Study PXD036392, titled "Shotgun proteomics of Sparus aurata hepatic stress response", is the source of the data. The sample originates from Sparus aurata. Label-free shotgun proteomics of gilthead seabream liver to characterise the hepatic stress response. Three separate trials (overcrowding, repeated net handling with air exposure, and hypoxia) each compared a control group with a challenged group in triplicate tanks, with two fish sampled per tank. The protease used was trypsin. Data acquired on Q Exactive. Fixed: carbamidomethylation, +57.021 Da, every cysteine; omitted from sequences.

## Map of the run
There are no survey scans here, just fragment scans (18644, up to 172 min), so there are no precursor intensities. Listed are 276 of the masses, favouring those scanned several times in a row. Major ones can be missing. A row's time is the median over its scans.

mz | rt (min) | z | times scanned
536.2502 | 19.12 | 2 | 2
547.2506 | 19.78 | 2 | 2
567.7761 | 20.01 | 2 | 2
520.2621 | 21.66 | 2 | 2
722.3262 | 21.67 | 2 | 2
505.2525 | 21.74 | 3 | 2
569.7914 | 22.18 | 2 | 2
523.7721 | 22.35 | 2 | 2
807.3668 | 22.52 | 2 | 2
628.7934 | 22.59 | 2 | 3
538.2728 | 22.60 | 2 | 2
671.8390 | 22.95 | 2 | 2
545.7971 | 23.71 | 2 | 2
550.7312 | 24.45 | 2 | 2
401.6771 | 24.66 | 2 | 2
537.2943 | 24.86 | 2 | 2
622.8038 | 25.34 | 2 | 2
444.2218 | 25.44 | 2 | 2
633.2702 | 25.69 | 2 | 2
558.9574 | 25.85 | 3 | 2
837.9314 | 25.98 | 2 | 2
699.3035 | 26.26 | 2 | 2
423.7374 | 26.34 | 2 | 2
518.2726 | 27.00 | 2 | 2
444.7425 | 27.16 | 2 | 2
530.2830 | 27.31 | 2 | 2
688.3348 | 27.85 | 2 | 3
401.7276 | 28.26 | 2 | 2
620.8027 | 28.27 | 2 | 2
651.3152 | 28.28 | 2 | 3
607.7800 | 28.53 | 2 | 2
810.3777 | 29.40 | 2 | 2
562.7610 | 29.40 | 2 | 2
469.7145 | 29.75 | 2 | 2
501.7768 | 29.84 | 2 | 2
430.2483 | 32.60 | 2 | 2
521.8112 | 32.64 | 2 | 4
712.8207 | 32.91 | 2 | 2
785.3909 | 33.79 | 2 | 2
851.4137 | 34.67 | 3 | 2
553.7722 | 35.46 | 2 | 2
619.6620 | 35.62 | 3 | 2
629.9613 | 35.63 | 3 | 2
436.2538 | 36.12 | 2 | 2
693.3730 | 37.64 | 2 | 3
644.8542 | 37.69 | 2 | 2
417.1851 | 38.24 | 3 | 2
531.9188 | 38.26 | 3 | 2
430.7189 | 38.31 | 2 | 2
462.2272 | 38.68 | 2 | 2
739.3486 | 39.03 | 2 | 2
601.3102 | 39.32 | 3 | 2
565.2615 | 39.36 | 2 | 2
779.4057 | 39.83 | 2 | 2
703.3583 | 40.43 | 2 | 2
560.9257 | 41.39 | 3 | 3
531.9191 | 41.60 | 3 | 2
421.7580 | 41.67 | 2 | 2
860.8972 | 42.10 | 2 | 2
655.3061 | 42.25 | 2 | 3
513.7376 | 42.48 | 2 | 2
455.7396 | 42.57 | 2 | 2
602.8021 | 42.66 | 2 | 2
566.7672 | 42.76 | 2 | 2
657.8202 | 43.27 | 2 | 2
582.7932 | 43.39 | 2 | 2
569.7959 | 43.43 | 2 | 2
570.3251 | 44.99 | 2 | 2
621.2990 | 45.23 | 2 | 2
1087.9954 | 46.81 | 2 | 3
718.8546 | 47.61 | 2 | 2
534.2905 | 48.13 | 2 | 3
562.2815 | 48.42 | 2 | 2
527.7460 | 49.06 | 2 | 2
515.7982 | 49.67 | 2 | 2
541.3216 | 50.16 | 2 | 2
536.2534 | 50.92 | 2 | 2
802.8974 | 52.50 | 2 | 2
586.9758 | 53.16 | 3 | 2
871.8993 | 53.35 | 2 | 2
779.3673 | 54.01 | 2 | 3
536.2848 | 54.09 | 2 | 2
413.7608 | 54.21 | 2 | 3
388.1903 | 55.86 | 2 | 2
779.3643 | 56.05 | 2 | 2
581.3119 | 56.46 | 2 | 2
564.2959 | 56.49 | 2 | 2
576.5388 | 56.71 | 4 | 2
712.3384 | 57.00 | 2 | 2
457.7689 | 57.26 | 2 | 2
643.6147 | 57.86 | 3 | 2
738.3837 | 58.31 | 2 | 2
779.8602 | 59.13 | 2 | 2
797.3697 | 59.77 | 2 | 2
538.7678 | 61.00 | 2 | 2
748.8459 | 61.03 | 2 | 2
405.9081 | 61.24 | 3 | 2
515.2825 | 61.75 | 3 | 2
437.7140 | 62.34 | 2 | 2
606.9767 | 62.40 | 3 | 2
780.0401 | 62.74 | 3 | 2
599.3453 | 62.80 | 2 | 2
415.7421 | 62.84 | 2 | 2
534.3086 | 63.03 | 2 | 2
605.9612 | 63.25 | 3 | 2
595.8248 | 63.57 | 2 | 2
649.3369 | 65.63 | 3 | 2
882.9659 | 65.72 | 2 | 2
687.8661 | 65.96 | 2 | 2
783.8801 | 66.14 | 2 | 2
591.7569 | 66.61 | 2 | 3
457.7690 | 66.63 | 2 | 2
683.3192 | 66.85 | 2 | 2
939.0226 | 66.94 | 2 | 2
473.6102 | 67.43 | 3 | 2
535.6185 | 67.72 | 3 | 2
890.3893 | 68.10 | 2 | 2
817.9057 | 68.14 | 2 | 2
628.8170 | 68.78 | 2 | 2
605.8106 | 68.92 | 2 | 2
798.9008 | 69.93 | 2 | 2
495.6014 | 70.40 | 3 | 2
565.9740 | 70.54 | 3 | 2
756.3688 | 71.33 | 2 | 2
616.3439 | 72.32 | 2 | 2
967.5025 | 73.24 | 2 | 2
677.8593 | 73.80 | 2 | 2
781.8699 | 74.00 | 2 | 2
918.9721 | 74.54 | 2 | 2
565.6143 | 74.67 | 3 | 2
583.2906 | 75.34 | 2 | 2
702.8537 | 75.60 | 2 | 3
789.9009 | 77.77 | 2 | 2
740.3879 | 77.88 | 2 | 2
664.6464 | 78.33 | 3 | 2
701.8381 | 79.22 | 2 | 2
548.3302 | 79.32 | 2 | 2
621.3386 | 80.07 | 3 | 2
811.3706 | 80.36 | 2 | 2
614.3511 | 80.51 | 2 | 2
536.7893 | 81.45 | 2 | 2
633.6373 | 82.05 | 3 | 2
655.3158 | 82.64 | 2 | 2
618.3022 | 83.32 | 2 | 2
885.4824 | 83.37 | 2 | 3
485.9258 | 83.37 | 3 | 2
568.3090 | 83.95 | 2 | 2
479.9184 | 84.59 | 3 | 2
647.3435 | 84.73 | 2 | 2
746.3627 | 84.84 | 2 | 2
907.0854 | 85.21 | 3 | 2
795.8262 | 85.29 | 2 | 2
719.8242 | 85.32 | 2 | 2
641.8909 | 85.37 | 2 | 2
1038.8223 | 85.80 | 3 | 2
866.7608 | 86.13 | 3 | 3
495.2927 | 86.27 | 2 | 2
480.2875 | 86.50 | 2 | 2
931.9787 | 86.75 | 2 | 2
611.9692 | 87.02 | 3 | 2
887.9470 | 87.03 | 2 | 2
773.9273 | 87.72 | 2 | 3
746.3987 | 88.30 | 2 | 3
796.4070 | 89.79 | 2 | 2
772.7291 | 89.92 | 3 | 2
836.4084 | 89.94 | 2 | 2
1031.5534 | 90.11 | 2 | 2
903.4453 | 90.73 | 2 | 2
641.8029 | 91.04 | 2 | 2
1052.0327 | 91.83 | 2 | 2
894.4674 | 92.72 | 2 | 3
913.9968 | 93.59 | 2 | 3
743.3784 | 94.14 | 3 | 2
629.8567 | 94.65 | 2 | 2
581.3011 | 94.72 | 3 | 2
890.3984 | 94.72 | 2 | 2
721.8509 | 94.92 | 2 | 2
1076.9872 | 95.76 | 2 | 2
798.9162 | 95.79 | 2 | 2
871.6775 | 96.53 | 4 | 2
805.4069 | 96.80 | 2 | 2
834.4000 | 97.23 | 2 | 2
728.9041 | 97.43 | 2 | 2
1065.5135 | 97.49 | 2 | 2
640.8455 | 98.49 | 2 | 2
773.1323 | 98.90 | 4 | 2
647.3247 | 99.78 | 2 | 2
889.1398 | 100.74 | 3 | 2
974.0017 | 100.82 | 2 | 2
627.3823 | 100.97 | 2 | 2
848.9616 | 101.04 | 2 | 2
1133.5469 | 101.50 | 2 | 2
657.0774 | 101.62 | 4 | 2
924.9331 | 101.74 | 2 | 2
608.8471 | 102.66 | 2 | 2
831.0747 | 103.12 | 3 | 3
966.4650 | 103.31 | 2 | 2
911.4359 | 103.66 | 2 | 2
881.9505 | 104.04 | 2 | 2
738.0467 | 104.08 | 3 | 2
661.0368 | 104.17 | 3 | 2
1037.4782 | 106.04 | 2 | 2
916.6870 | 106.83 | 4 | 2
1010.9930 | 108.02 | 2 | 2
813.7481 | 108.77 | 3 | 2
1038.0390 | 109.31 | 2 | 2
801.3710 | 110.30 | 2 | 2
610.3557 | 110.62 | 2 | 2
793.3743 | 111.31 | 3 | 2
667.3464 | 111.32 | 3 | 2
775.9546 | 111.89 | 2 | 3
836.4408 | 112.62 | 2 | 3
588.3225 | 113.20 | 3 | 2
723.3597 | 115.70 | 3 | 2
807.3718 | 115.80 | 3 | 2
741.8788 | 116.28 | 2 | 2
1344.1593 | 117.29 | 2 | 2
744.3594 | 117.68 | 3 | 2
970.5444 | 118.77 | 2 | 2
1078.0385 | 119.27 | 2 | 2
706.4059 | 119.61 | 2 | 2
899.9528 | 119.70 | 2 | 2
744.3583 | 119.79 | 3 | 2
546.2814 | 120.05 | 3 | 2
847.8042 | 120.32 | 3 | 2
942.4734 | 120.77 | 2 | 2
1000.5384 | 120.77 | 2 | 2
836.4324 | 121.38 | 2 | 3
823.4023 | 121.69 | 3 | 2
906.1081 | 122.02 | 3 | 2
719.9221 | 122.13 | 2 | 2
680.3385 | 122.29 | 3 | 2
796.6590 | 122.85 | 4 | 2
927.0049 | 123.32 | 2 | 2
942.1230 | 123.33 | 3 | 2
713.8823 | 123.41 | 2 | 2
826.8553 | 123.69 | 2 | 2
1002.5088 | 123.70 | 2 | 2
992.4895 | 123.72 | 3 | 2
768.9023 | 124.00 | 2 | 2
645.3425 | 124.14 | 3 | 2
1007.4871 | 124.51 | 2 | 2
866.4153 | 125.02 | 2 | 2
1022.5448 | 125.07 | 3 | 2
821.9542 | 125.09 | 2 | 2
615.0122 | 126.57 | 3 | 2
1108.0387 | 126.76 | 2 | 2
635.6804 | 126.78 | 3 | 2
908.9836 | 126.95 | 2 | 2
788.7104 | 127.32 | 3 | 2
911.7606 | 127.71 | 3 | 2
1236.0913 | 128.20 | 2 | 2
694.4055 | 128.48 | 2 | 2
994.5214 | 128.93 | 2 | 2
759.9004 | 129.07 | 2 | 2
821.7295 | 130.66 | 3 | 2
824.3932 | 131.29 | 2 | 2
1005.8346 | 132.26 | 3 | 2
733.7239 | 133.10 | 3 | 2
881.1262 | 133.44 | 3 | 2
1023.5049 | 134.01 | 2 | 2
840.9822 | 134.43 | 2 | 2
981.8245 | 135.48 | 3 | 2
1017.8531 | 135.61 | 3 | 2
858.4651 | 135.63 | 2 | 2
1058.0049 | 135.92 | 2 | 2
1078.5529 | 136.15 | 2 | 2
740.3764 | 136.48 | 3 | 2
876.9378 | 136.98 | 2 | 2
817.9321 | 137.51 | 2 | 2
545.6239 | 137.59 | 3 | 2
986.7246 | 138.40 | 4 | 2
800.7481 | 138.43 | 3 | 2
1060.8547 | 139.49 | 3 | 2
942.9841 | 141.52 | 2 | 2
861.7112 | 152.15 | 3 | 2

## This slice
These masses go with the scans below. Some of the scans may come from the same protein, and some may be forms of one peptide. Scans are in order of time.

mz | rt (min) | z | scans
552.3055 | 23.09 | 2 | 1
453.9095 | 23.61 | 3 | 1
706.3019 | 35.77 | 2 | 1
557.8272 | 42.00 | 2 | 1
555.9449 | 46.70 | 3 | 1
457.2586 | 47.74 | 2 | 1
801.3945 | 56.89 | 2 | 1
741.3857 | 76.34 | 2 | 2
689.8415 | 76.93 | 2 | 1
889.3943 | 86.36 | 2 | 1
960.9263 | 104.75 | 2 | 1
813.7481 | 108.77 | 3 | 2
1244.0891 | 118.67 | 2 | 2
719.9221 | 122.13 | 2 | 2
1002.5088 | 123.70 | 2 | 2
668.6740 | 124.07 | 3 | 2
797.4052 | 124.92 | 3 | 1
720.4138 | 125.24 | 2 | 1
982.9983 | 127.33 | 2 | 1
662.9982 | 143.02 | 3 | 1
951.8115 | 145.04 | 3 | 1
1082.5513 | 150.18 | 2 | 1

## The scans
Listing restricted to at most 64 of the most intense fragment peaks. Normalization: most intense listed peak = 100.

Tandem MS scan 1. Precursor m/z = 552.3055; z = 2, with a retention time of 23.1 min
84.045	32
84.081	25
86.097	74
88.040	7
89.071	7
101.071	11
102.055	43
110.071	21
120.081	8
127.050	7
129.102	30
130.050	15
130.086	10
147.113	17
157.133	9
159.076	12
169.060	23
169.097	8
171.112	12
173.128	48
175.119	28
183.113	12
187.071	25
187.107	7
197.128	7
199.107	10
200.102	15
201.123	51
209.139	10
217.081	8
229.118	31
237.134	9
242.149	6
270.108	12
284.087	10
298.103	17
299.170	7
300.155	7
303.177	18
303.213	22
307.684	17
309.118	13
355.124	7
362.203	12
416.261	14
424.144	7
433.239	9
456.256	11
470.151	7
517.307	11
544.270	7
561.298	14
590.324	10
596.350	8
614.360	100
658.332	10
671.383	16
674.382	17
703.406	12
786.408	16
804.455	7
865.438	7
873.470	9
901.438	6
Matches: {"IDATLTADKR": 0.99}
Explained peaks:
K-17 immonium: 84.081
L/I immonium: 86.097
D immonium: 88.040
y1: 175.119
a2: 201.123
b2: 229.118
b3: 300.155
y2: 303.213
y5: 590.324
y6: 703.406
y7: 804.455
Probably co-isolated: EGEGDPTLQR, charge 2, m/z 551.26; its peaks: b2 187.071, y2 303.177, y3 416.261, y4 517.307, y5 614.360, y7 786.408

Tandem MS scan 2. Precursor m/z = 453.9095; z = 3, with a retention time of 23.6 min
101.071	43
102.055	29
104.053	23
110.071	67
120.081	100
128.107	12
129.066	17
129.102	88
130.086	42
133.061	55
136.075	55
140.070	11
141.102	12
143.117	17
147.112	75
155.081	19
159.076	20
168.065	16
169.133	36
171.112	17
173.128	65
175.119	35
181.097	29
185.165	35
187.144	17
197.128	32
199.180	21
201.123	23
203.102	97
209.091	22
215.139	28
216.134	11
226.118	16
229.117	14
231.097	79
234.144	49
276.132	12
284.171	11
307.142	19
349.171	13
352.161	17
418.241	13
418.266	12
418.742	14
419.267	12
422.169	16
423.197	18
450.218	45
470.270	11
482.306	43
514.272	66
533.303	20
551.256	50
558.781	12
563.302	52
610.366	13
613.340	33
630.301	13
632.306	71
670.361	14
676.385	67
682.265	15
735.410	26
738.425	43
Matches: {"DHVAQPVVPQNR": 0.99}
Explained peaks:
Q immonium: 101.071
H immonium: 110.071
y1: 175.119
b5^2: 276.132
b3: 352.161
b4: 423.197
y4: 514.272
b5: 551.256
y5: 613.340
b6-18: 630.301

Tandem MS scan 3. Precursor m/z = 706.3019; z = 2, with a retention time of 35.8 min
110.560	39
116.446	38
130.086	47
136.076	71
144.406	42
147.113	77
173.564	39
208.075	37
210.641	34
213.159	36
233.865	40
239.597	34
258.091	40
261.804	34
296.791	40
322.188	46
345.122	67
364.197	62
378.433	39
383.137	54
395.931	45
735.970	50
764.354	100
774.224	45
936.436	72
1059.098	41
Matches: {"CPSMATPADNYGK": 0.90}
Explained peaks:
y1-17: 130.086
Y immonium: 136.076
y1: 147.113
b2: 258.091
b3: 345.122
y7: 764.354
y9: 936.436

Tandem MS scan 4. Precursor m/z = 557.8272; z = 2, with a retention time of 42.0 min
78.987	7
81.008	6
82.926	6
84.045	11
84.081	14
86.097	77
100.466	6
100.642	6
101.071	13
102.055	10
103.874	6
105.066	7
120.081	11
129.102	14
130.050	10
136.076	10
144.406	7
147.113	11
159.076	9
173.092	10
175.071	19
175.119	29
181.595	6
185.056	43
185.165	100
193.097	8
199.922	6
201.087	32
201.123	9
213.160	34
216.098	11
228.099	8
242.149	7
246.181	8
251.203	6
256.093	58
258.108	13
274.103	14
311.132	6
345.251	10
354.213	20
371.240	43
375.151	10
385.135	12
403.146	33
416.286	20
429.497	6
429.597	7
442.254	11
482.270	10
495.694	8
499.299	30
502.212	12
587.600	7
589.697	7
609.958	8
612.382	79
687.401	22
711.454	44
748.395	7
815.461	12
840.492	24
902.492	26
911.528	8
Matches: {"VLSQEAAAVVK": 0.99}
Explained peaks:
E-18 immonium: 84.045
K-17 immonium: 84.081
L/I immonium: 86.097
Q immonium: 101.071
E immonium: 102.055
y1-18: 129.102
y1: 147.113
a2: 185.165
b2: 213.160
AAV internal: 242.149
y2: 246.181
y3: 345.251
y4: 416.286
y7: 687.401
y8: 815.461
y9: 902.492

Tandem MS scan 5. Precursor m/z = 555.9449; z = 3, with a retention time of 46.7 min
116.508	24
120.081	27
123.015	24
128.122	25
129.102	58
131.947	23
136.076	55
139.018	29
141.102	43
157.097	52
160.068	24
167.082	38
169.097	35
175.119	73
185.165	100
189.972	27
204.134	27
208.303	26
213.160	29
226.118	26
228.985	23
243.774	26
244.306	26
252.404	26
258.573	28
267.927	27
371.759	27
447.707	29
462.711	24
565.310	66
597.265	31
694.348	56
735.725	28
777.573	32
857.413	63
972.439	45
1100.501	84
Matches: {"IVPAGQGADYEDFKR": 0.99}
Explained peaks:
F immonium: 120.081
Y immonium: 136.076
PA-28 internal: 141.102
PA internal: 169.097
y1: 175.119
a2: 185.165
b2: 213.160
PAG internal: 226.118
y4: 565.310
y5: 694.348
y6: 857.413
y7: 972.439
y9: 1100.501

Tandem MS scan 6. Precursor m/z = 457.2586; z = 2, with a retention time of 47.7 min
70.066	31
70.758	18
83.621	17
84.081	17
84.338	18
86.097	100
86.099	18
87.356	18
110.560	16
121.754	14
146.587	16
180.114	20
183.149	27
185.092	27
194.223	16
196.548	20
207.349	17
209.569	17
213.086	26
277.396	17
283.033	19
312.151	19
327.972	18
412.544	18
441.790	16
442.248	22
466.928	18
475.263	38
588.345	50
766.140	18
Matches: {"DPILSNVR": 0.90}
Explained peaks:
P immonium: 70.066
L/I immonium: 86.097
a2: 185.092
b2: 213.086
y4: 475.263
y5: 588.345

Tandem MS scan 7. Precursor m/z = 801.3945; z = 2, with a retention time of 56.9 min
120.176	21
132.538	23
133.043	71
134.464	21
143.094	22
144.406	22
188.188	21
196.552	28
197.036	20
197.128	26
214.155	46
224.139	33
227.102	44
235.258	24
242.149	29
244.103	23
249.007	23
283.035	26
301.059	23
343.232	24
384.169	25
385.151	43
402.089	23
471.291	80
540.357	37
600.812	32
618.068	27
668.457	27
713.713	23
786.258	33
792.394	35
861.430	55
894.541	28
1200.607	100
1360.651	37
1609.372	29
Matches: {"QICPEIESSSPGGIK": 0.90}
Explained peaks:
C(cam) immonium: 133.043
a2: 214.155
b2-18: 224.139
PE internal: 227.102
b2: 242.149
b3-18: 384.169
b3-17: 385.151
y5: 471.291
y12^2: 600.812
prec-18^2: 792.394
y9: 861.430
y12: 1200.607
y13: 1360.651

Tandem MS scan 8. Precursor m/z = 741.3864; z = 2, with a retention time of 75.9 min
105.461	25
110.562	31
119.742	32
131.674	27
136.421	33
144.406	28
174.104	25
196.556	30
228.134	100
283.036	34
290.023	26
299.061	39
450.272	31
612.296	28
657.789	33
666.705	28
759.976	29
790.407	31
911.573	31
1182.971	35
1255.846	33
Matches: {"VQVYTTGPGEFGVK": 0.60}
Explained peaks:
b2: 228.134
y4: 450.272
y8: 790.407

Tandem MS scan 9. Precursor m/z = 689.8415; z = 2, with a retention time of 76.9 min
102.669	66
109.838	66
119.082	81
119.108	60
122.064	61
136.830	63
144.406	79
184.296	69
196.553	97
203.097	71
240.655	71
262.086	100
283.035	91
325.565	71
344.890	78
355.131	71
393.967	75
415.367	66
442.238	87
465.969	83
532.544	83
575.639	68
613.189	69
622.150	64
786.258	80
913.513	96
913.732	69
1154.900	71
Matches: {"TCGFGPEAVVSVR": 0.60}
Explained peaks:
b2: 262.086
y9: 913.513

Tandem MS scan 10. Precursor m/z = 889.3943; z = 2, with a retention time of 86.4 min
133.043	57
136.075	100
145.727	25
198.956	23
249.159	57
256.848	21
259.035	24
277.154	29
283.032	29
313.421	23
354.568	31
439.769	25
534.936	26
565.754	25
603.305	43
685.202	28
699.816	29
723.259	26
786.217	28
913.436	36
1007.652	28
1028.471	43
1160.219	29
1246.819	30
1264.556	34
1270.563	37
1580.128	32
Matches: {"YLCAGNADFYNNLDK": 0.90}
Explained peaks:
C(cam) immonium: 133.043
Y immonium: 136.075
a2: 249.159
b2: 277.154
y5: 603.305
y7: 913.436
y8: 1028.471
y11: 1270.563

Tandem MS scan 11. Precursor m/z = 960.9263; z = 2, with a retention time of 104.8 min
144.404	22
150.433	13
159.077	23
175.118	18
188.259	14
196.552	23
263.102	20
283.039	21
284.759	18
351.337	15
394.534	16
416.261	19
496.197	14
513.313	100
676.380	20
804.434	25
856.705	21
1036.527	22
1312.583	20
Matches: {"SAFDSTM[+15.9949]ETMQYPQIR": 0.95}
Explained peaks:
b2: 159.077
y1: 175.118
FD internal: 263.102
y3: 416.261
y4: 513.313
y5: 676.380
y6: 804.434
y8: 1036.527
y10: 1312.583

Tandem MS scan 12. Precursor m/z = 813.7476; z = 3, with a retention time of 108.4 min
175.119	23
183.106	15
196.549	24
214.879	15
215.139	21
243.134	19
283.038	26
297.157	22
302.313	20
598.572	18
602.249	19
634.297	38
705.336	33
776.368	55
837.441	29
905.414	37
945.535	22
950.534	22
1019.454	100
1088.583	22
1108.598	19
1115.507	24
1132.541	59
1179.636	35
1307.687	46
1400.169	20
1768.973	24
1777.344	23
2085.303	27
Matches: {"LELSHVTGITGAQINEAACDLAR": 0.99}
Explained peaks:
y1: 175.119
a2: 215.139
b2: 243.134
y5: 634.297
y6: 705.336
y7: 776.368
b8: 837.441
y8: 905.414
b9: 950.534
y9: 1019.454
b11: 1108.598
y10-17: 1115.507
y10: 1132.541
b12: 1179.636
b13: 1307.687

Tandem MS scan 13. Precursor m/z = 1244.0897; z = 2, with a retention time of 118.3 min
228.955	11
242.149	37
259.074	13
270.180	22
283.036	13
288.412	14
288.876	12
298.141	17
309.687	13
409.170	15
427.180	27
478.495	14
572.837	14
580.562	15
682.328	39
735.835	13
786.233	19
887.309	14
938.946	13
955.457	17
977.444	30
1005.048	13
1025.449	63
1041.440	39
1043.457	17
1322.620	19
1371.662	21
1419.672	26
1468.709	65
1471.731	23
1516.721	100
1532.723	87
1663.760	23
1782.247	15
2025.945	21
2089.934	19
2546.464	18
Matches: {"GVIQPAEEM[+15.9949]PPPTVPMDYSWAR": 0.85}
Explained peaks:
b3: 270.180
PAE internal: 298.141
PAEE internal: 427.180
y5: 682.328
y8: 1025.449
y11: 1322.620
y12: 1419.672
y13: 1516.721
y14: 1663.760
y18-64: 2025.945
y18: 2089.934

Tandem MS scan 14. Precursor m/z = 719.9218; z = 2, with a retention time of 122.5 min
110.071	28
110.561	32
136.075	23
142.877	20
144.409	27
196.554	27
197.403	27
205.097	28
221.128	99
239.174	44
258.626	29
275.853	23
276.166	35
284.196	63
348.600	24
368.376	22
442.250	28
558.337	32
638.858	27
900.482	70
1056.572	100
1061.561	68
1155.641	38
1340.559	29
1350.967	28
Matches: {"LGLVGVNLDLNGVR": 0.90}
Explained peaks:
b3: 284.196
y5: 558.337
y8: 900.482
y10: 1056.572
y11: 1155.641

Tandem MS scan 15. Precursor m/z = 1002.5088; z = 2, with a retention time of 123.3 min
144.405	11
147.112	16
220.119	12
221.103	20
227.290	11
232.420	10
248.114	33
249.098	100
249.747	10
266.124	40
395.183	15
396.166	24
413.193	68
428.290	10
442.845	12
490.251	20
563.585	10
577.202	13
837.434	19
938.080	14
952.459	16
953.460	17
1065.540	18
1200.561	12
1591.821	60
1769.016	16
Matches: {"QHFPSTQLLDYALDVEK": 0.90}
Explained peaks:
y1: 147.112
b2-18: 248.114
b2-17: 249.098
b2: 266.124
b3-18: 395.183
b3-17: 396.166
b3: 413.193
y4: 490.251
y7: 837.434
y8: 952.459
y8 M+1: 953.460
y9: 1065.540
y14: 1591.821

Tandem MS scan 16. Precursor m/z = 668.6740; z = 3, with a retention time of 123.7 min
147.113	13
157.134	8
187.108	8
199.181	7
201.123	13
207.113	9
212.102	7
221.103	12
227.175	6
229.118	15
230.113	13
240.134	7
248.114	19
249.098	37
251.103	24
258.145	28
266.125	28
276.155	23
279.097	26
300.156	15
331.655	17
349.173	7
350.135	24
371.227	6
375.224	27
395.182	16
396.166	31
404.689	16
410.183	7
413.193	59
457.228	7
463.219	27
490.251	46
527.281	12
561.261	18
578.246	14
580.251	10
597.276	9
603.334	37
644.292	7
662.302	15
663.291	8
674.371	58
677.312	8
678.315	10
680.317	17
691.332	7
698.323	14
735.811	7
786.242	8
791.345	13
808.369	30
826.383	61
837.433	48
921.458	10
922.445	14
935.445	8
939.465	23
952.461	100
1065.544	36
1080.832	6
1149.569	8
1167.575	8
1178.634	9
Same neutral mass as scan 15, at another charge and at about the same time. The peaks in common include scan 15's b2, b3, y1, y4, y7, y8 and y9.
Matches: {"QHFPSTQLLDYALDVEK": 0.99}
Explained peaks:
y1: 147.113
LL-28 internal: 199.181
LD-28 internal: 201.123
TQ-18 internal: 212.102
LL internal: 227.175
LD internal: 229.118
TQ internal: 230.113
b2-18: 248.114
b2-17: 249.098
DY-28 internal: 251.103
y2-18: 258.145
b2: 266.125
y2: 276.155
DY internal: 279.097
ALD internal: 300.156
DYA internal: 350.135
y3: 375.224
b3-18: 395.182
b3-17: 396.166
b7-18^2: 404.689
b3: 413.193
LDVE internal: 457.228
LDYA internal: 463.219
y4: 490.251
PSTQL internal: 527.281
b5-17: 580.251
b5: 597.276
y5: 603.334
y6: 674.371
b6-18: 680.317
b6: 698.323
b7-18: 808.369
b7: 826.383
y7: 837.433
b8-18: 921.458
b8-17: 922.445
b8: 939.465
y8: 952.461
y9: 1065.544
b10-18: 1149.569
b10: 1167.575
y10: 1178.634

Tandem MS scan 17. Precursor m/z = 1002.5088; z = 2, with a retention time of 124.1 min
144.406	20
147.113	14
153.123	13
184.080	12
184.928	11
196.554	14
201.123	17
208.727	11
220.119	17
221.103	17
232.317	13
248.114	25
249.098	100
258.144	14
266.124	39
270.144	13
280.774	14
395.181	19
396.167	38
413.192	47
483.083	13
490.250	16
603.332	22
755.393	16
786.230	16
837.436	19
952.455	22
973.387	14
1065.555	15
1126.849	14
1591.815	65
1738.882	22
Same precursor as scan 15. Recurring here: that scan's b2, b3, y1, y4, y7, y8, y9 and y14.
Matches: {"QHFPSTQLLDYALDVEK": 0.99}
Explained peaks:
y1: 147.113
b2-18: 248.114
b2-17: 249.098
y2-18: 258.144
b2: 266.124
b3-18: 395.181
b3-17: 396.167
b3: 413.192
y4: 490.250
y5: 603.332
y7: 837.436
y8: 952.455
y9: 1065.555
y14: 1591.815
y15: 1738.882

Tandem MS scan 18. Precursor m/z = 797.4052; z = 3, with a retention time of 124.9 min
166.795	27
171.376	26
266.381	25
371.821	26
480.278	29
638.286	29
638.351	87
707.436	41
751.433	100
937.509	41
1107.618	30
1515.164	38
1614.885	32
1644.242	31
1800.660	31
Matches: {"QQYAQEHGLDLDQLLGTGLYK": 0.60}
Explained peaks:
y4: 480.278
y6: 638.351
y7: 751.433
y10: 1107.618

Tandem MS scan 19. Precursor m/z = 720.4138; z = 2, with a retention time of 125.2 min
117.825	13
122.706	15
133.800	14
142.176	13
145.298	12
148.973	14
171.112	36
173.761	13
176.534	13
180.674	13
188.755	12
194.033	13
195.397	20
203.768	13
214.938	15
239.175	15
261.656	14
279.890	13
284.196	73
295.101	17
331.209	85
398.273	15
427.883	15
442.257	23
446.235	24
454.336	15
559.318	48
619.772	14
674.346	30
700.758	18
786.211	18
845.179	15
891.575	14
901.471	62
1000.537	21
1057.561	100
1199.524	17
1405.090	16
Compared with scan 14, the neutral mass is about 0.98 Da heavier. Shared peaks include that scan's b3. Shifted by that mass: that scan's y5 to 559.318, y8 to 901.471, y10 to 1057.561.
Matches: {"LGLVGVNLDLN[+0.9840]GVR": 0.99}
Explained peaks:
b2: 171.112
b3: 284.196
y3: 331.209
y4: 446.235
y5: 559.318
y6: 674.346
y8: 901.471
y9: 1000.537
y10: 1057.561

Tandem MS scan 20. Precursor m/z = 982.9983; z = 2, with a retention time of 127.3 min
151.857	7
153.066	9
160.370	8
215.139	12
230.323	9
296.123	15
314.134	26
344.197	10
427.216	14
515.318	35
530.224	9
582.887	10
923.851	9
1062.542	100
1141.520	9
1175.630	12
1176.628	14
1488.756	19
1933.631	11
Matches: {"LTFDPSEIPSFSEPTAVK": 0.90}
Explained peaks:
b2: 215.139
PSE-18 internal: 296.123
PSE internal: 314.134
b3-18: 344.197
PSEI internal: 427.216
y5: 515.318
y10: 1062.542
y11: 1175.630
y11 M+1: 1176.628
y14: 1488.756

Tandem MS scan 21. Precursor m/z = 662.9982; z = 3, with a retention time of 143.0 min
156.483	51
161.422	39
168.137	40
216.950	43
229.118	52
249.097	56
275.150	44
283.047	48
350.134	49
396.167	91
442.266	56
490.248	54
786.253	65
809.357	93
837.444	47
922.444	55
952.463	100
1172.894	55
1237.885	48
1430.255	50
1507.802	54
Relative to scan 16, this peptide measures about 17.03 Da lighter. Recurring here: that scan's y4, y7 and y8. Moved by the same mass: scan 16's b2 to 249.097, b3 to 396.167, b7 to 809.357, b8 to 922.444.
Matches: {"[-17.0265]-QHFPSTQLLDYALDVEK": 0.90}
Explained peaks:
LD internal: 229.118
b2: 249.097
DYA internal: 350.134
b3: 396.167
y4: 490.248
b7: 809.357
y7: 837.444
b8: 922.444
y8: 952.463

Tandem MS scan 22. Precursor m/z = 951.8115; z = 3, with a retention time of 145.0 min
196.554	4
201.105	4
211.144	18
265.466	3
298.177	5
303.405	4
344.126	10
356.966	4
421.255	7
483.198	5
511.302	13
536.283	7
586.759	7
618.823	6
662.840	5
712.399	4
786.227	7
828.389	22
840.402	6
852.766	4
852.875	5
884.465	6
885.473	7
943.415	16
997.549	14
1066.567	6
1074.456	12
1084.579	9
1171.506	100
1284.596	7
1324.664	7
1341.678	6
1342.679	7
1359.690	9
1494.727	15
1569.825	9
Matches: {"IIFHPEFLSSTSPLLPMDYEDFVR": 0.99}
Explained peaks:
PL internal: 211.144
SPL internal: 298.177
PMD internal: 344.126
y3: 421.255
b4: 511.302
y4: 536.283
y6: 828.389
b7: 884.465
b7 M+1: 885.473
y7: 943.415
b8: 997.549
b9-18: 1066.567
y8: 1074.456
b9: 1084.579
y9: 1171.506
y10: 1284.596
b12-18: 1341.678
b12-18 M+1: 1342.679
b12: 1359.690
y12: 1494.727
b14: 1569.825

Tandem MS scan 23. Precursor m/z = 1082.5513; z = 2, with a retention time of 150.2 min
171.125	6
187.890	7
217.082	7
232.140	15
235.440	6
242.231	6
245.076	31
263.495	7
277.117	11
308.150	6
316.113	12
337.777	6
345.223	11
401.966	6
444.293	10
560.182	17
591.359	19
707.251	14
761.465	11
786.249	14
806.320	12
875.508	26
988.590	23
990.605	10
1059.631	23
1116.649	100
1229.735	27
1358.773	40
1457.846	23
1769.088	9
Matches: {"DEADEFVEIGALNGIFVLGR": 0.99}
Explained peaks:
a2: 217.082
y2: 232.140
b2: 245.076
EF internal: 277.117
b3: 316.113
y3: 345.223
y4: 444.293
b5: 560.182
y5: 591.359
b6: 707.251
y7: 761.465
b7: 806.320
y8: 875.508
y9: 988.590
y10: 1059.631
y11: 1116.649
y12: 1229.735
y13: 1358.773
y14: 1457.846

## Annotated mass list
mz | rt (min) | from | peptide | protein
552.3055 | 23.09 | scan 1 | IDATLTADKR | Complement component 5 (A0A671TKG8)
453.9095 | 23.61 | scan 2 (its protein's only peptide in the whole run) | DHVAQPVVPQNR | acin1b (rests on one peptide)
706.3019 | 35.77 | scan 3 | CPSMATPADNYGK | Betaine--homocysteine S-methyltransferase 1-like (A0A671UW19)
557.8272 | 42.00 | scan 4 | VLSQEAAAVVK | ADSL
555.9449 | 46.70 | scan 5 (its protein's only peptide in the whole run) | IVPAGQGADYEDFKR | COTL1 (rests on one peptide)
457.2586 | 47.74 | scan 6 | DPILSNVR | GYS2
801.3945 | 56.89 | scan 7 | QICPEIESSSPGGIK | ACSF2
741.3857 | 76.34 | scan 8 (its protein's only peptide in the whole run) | VQVYTTGPGEFGVK (uncertain) | Beta-2-microglobulin (A0A671TNM3), if the peptide is right (rests on one peptide)
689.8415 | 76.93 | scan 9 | TCGFGPEAVVSVR (uncertain) | PFAS, if the peptide is right
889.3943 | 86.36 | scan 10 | YLCAGNADFYNNLDK | GYS2
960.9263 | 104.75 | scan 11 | SAFDSTM[+15.9949]ETMQYPQIR | ACLY
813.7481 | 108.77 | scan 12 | LELSHVTGITGAQINEAACDLAR | a variant or close relative of Betaine--homocysteine S-methyltransferase 1-like (A0A671UW19)
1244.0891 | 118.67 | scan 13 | GVIQPAEEM[+15.9949]PPPTVPMDYSWAR | ACLY
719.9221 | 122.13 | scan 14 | LGLVGVNLDLNGVR | ACLY
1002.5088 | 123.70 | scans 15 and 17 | QHFPSTQLLDYALDVEK | ACLY
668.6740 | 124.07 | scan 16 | QHFPSTQLLDYALDVEK | ACLY
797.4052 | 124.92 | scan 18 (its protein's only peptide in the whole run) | QQYAQEHGLDLDQLLGTGLYK (uncertain) | PMVK, if the peptide is right (rests on one peptide)
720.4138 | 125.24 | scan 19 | LGLVGVNLDLN[+0.9840]GVR | ACLY
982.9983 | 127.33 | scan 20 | LTFDPSEIPSFSEPTAVK | PFAS
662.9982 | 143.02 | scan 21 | [-17.0265]-QHFPSTQLLDYALDVEK | ACLY
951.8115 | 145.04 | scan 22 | IIFHPEFLSSTSPLLPMDYEDFVR | GYS2
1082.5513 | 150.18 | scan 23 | DEADEFVEIGALNGIFVLGR | ACLY

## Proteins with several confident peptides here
- Scans 3 and 12: 2 peptides of Betaine--homocysteine S-methyltransferase 1-like (LOC115582329, A0A671UW19) or of its close relatives.
- Scans 6, 10 and 22: 3 peptides of Glycogen [starch] synthase (GYS2, A0A671V7A9). These scans cover residues 214-228, 456-463 and 477-500 of its 704 residues.
- Scans 11, 13, 14, 15, 16, 17, 19, 21 and 23: 5 peptides of ATP-citrate synthase (ACLY, A0A671XM43). These scans cover residues 69-82, 579-594, 810-831, 998-1014 and 1048-1067 of its 1103 residues.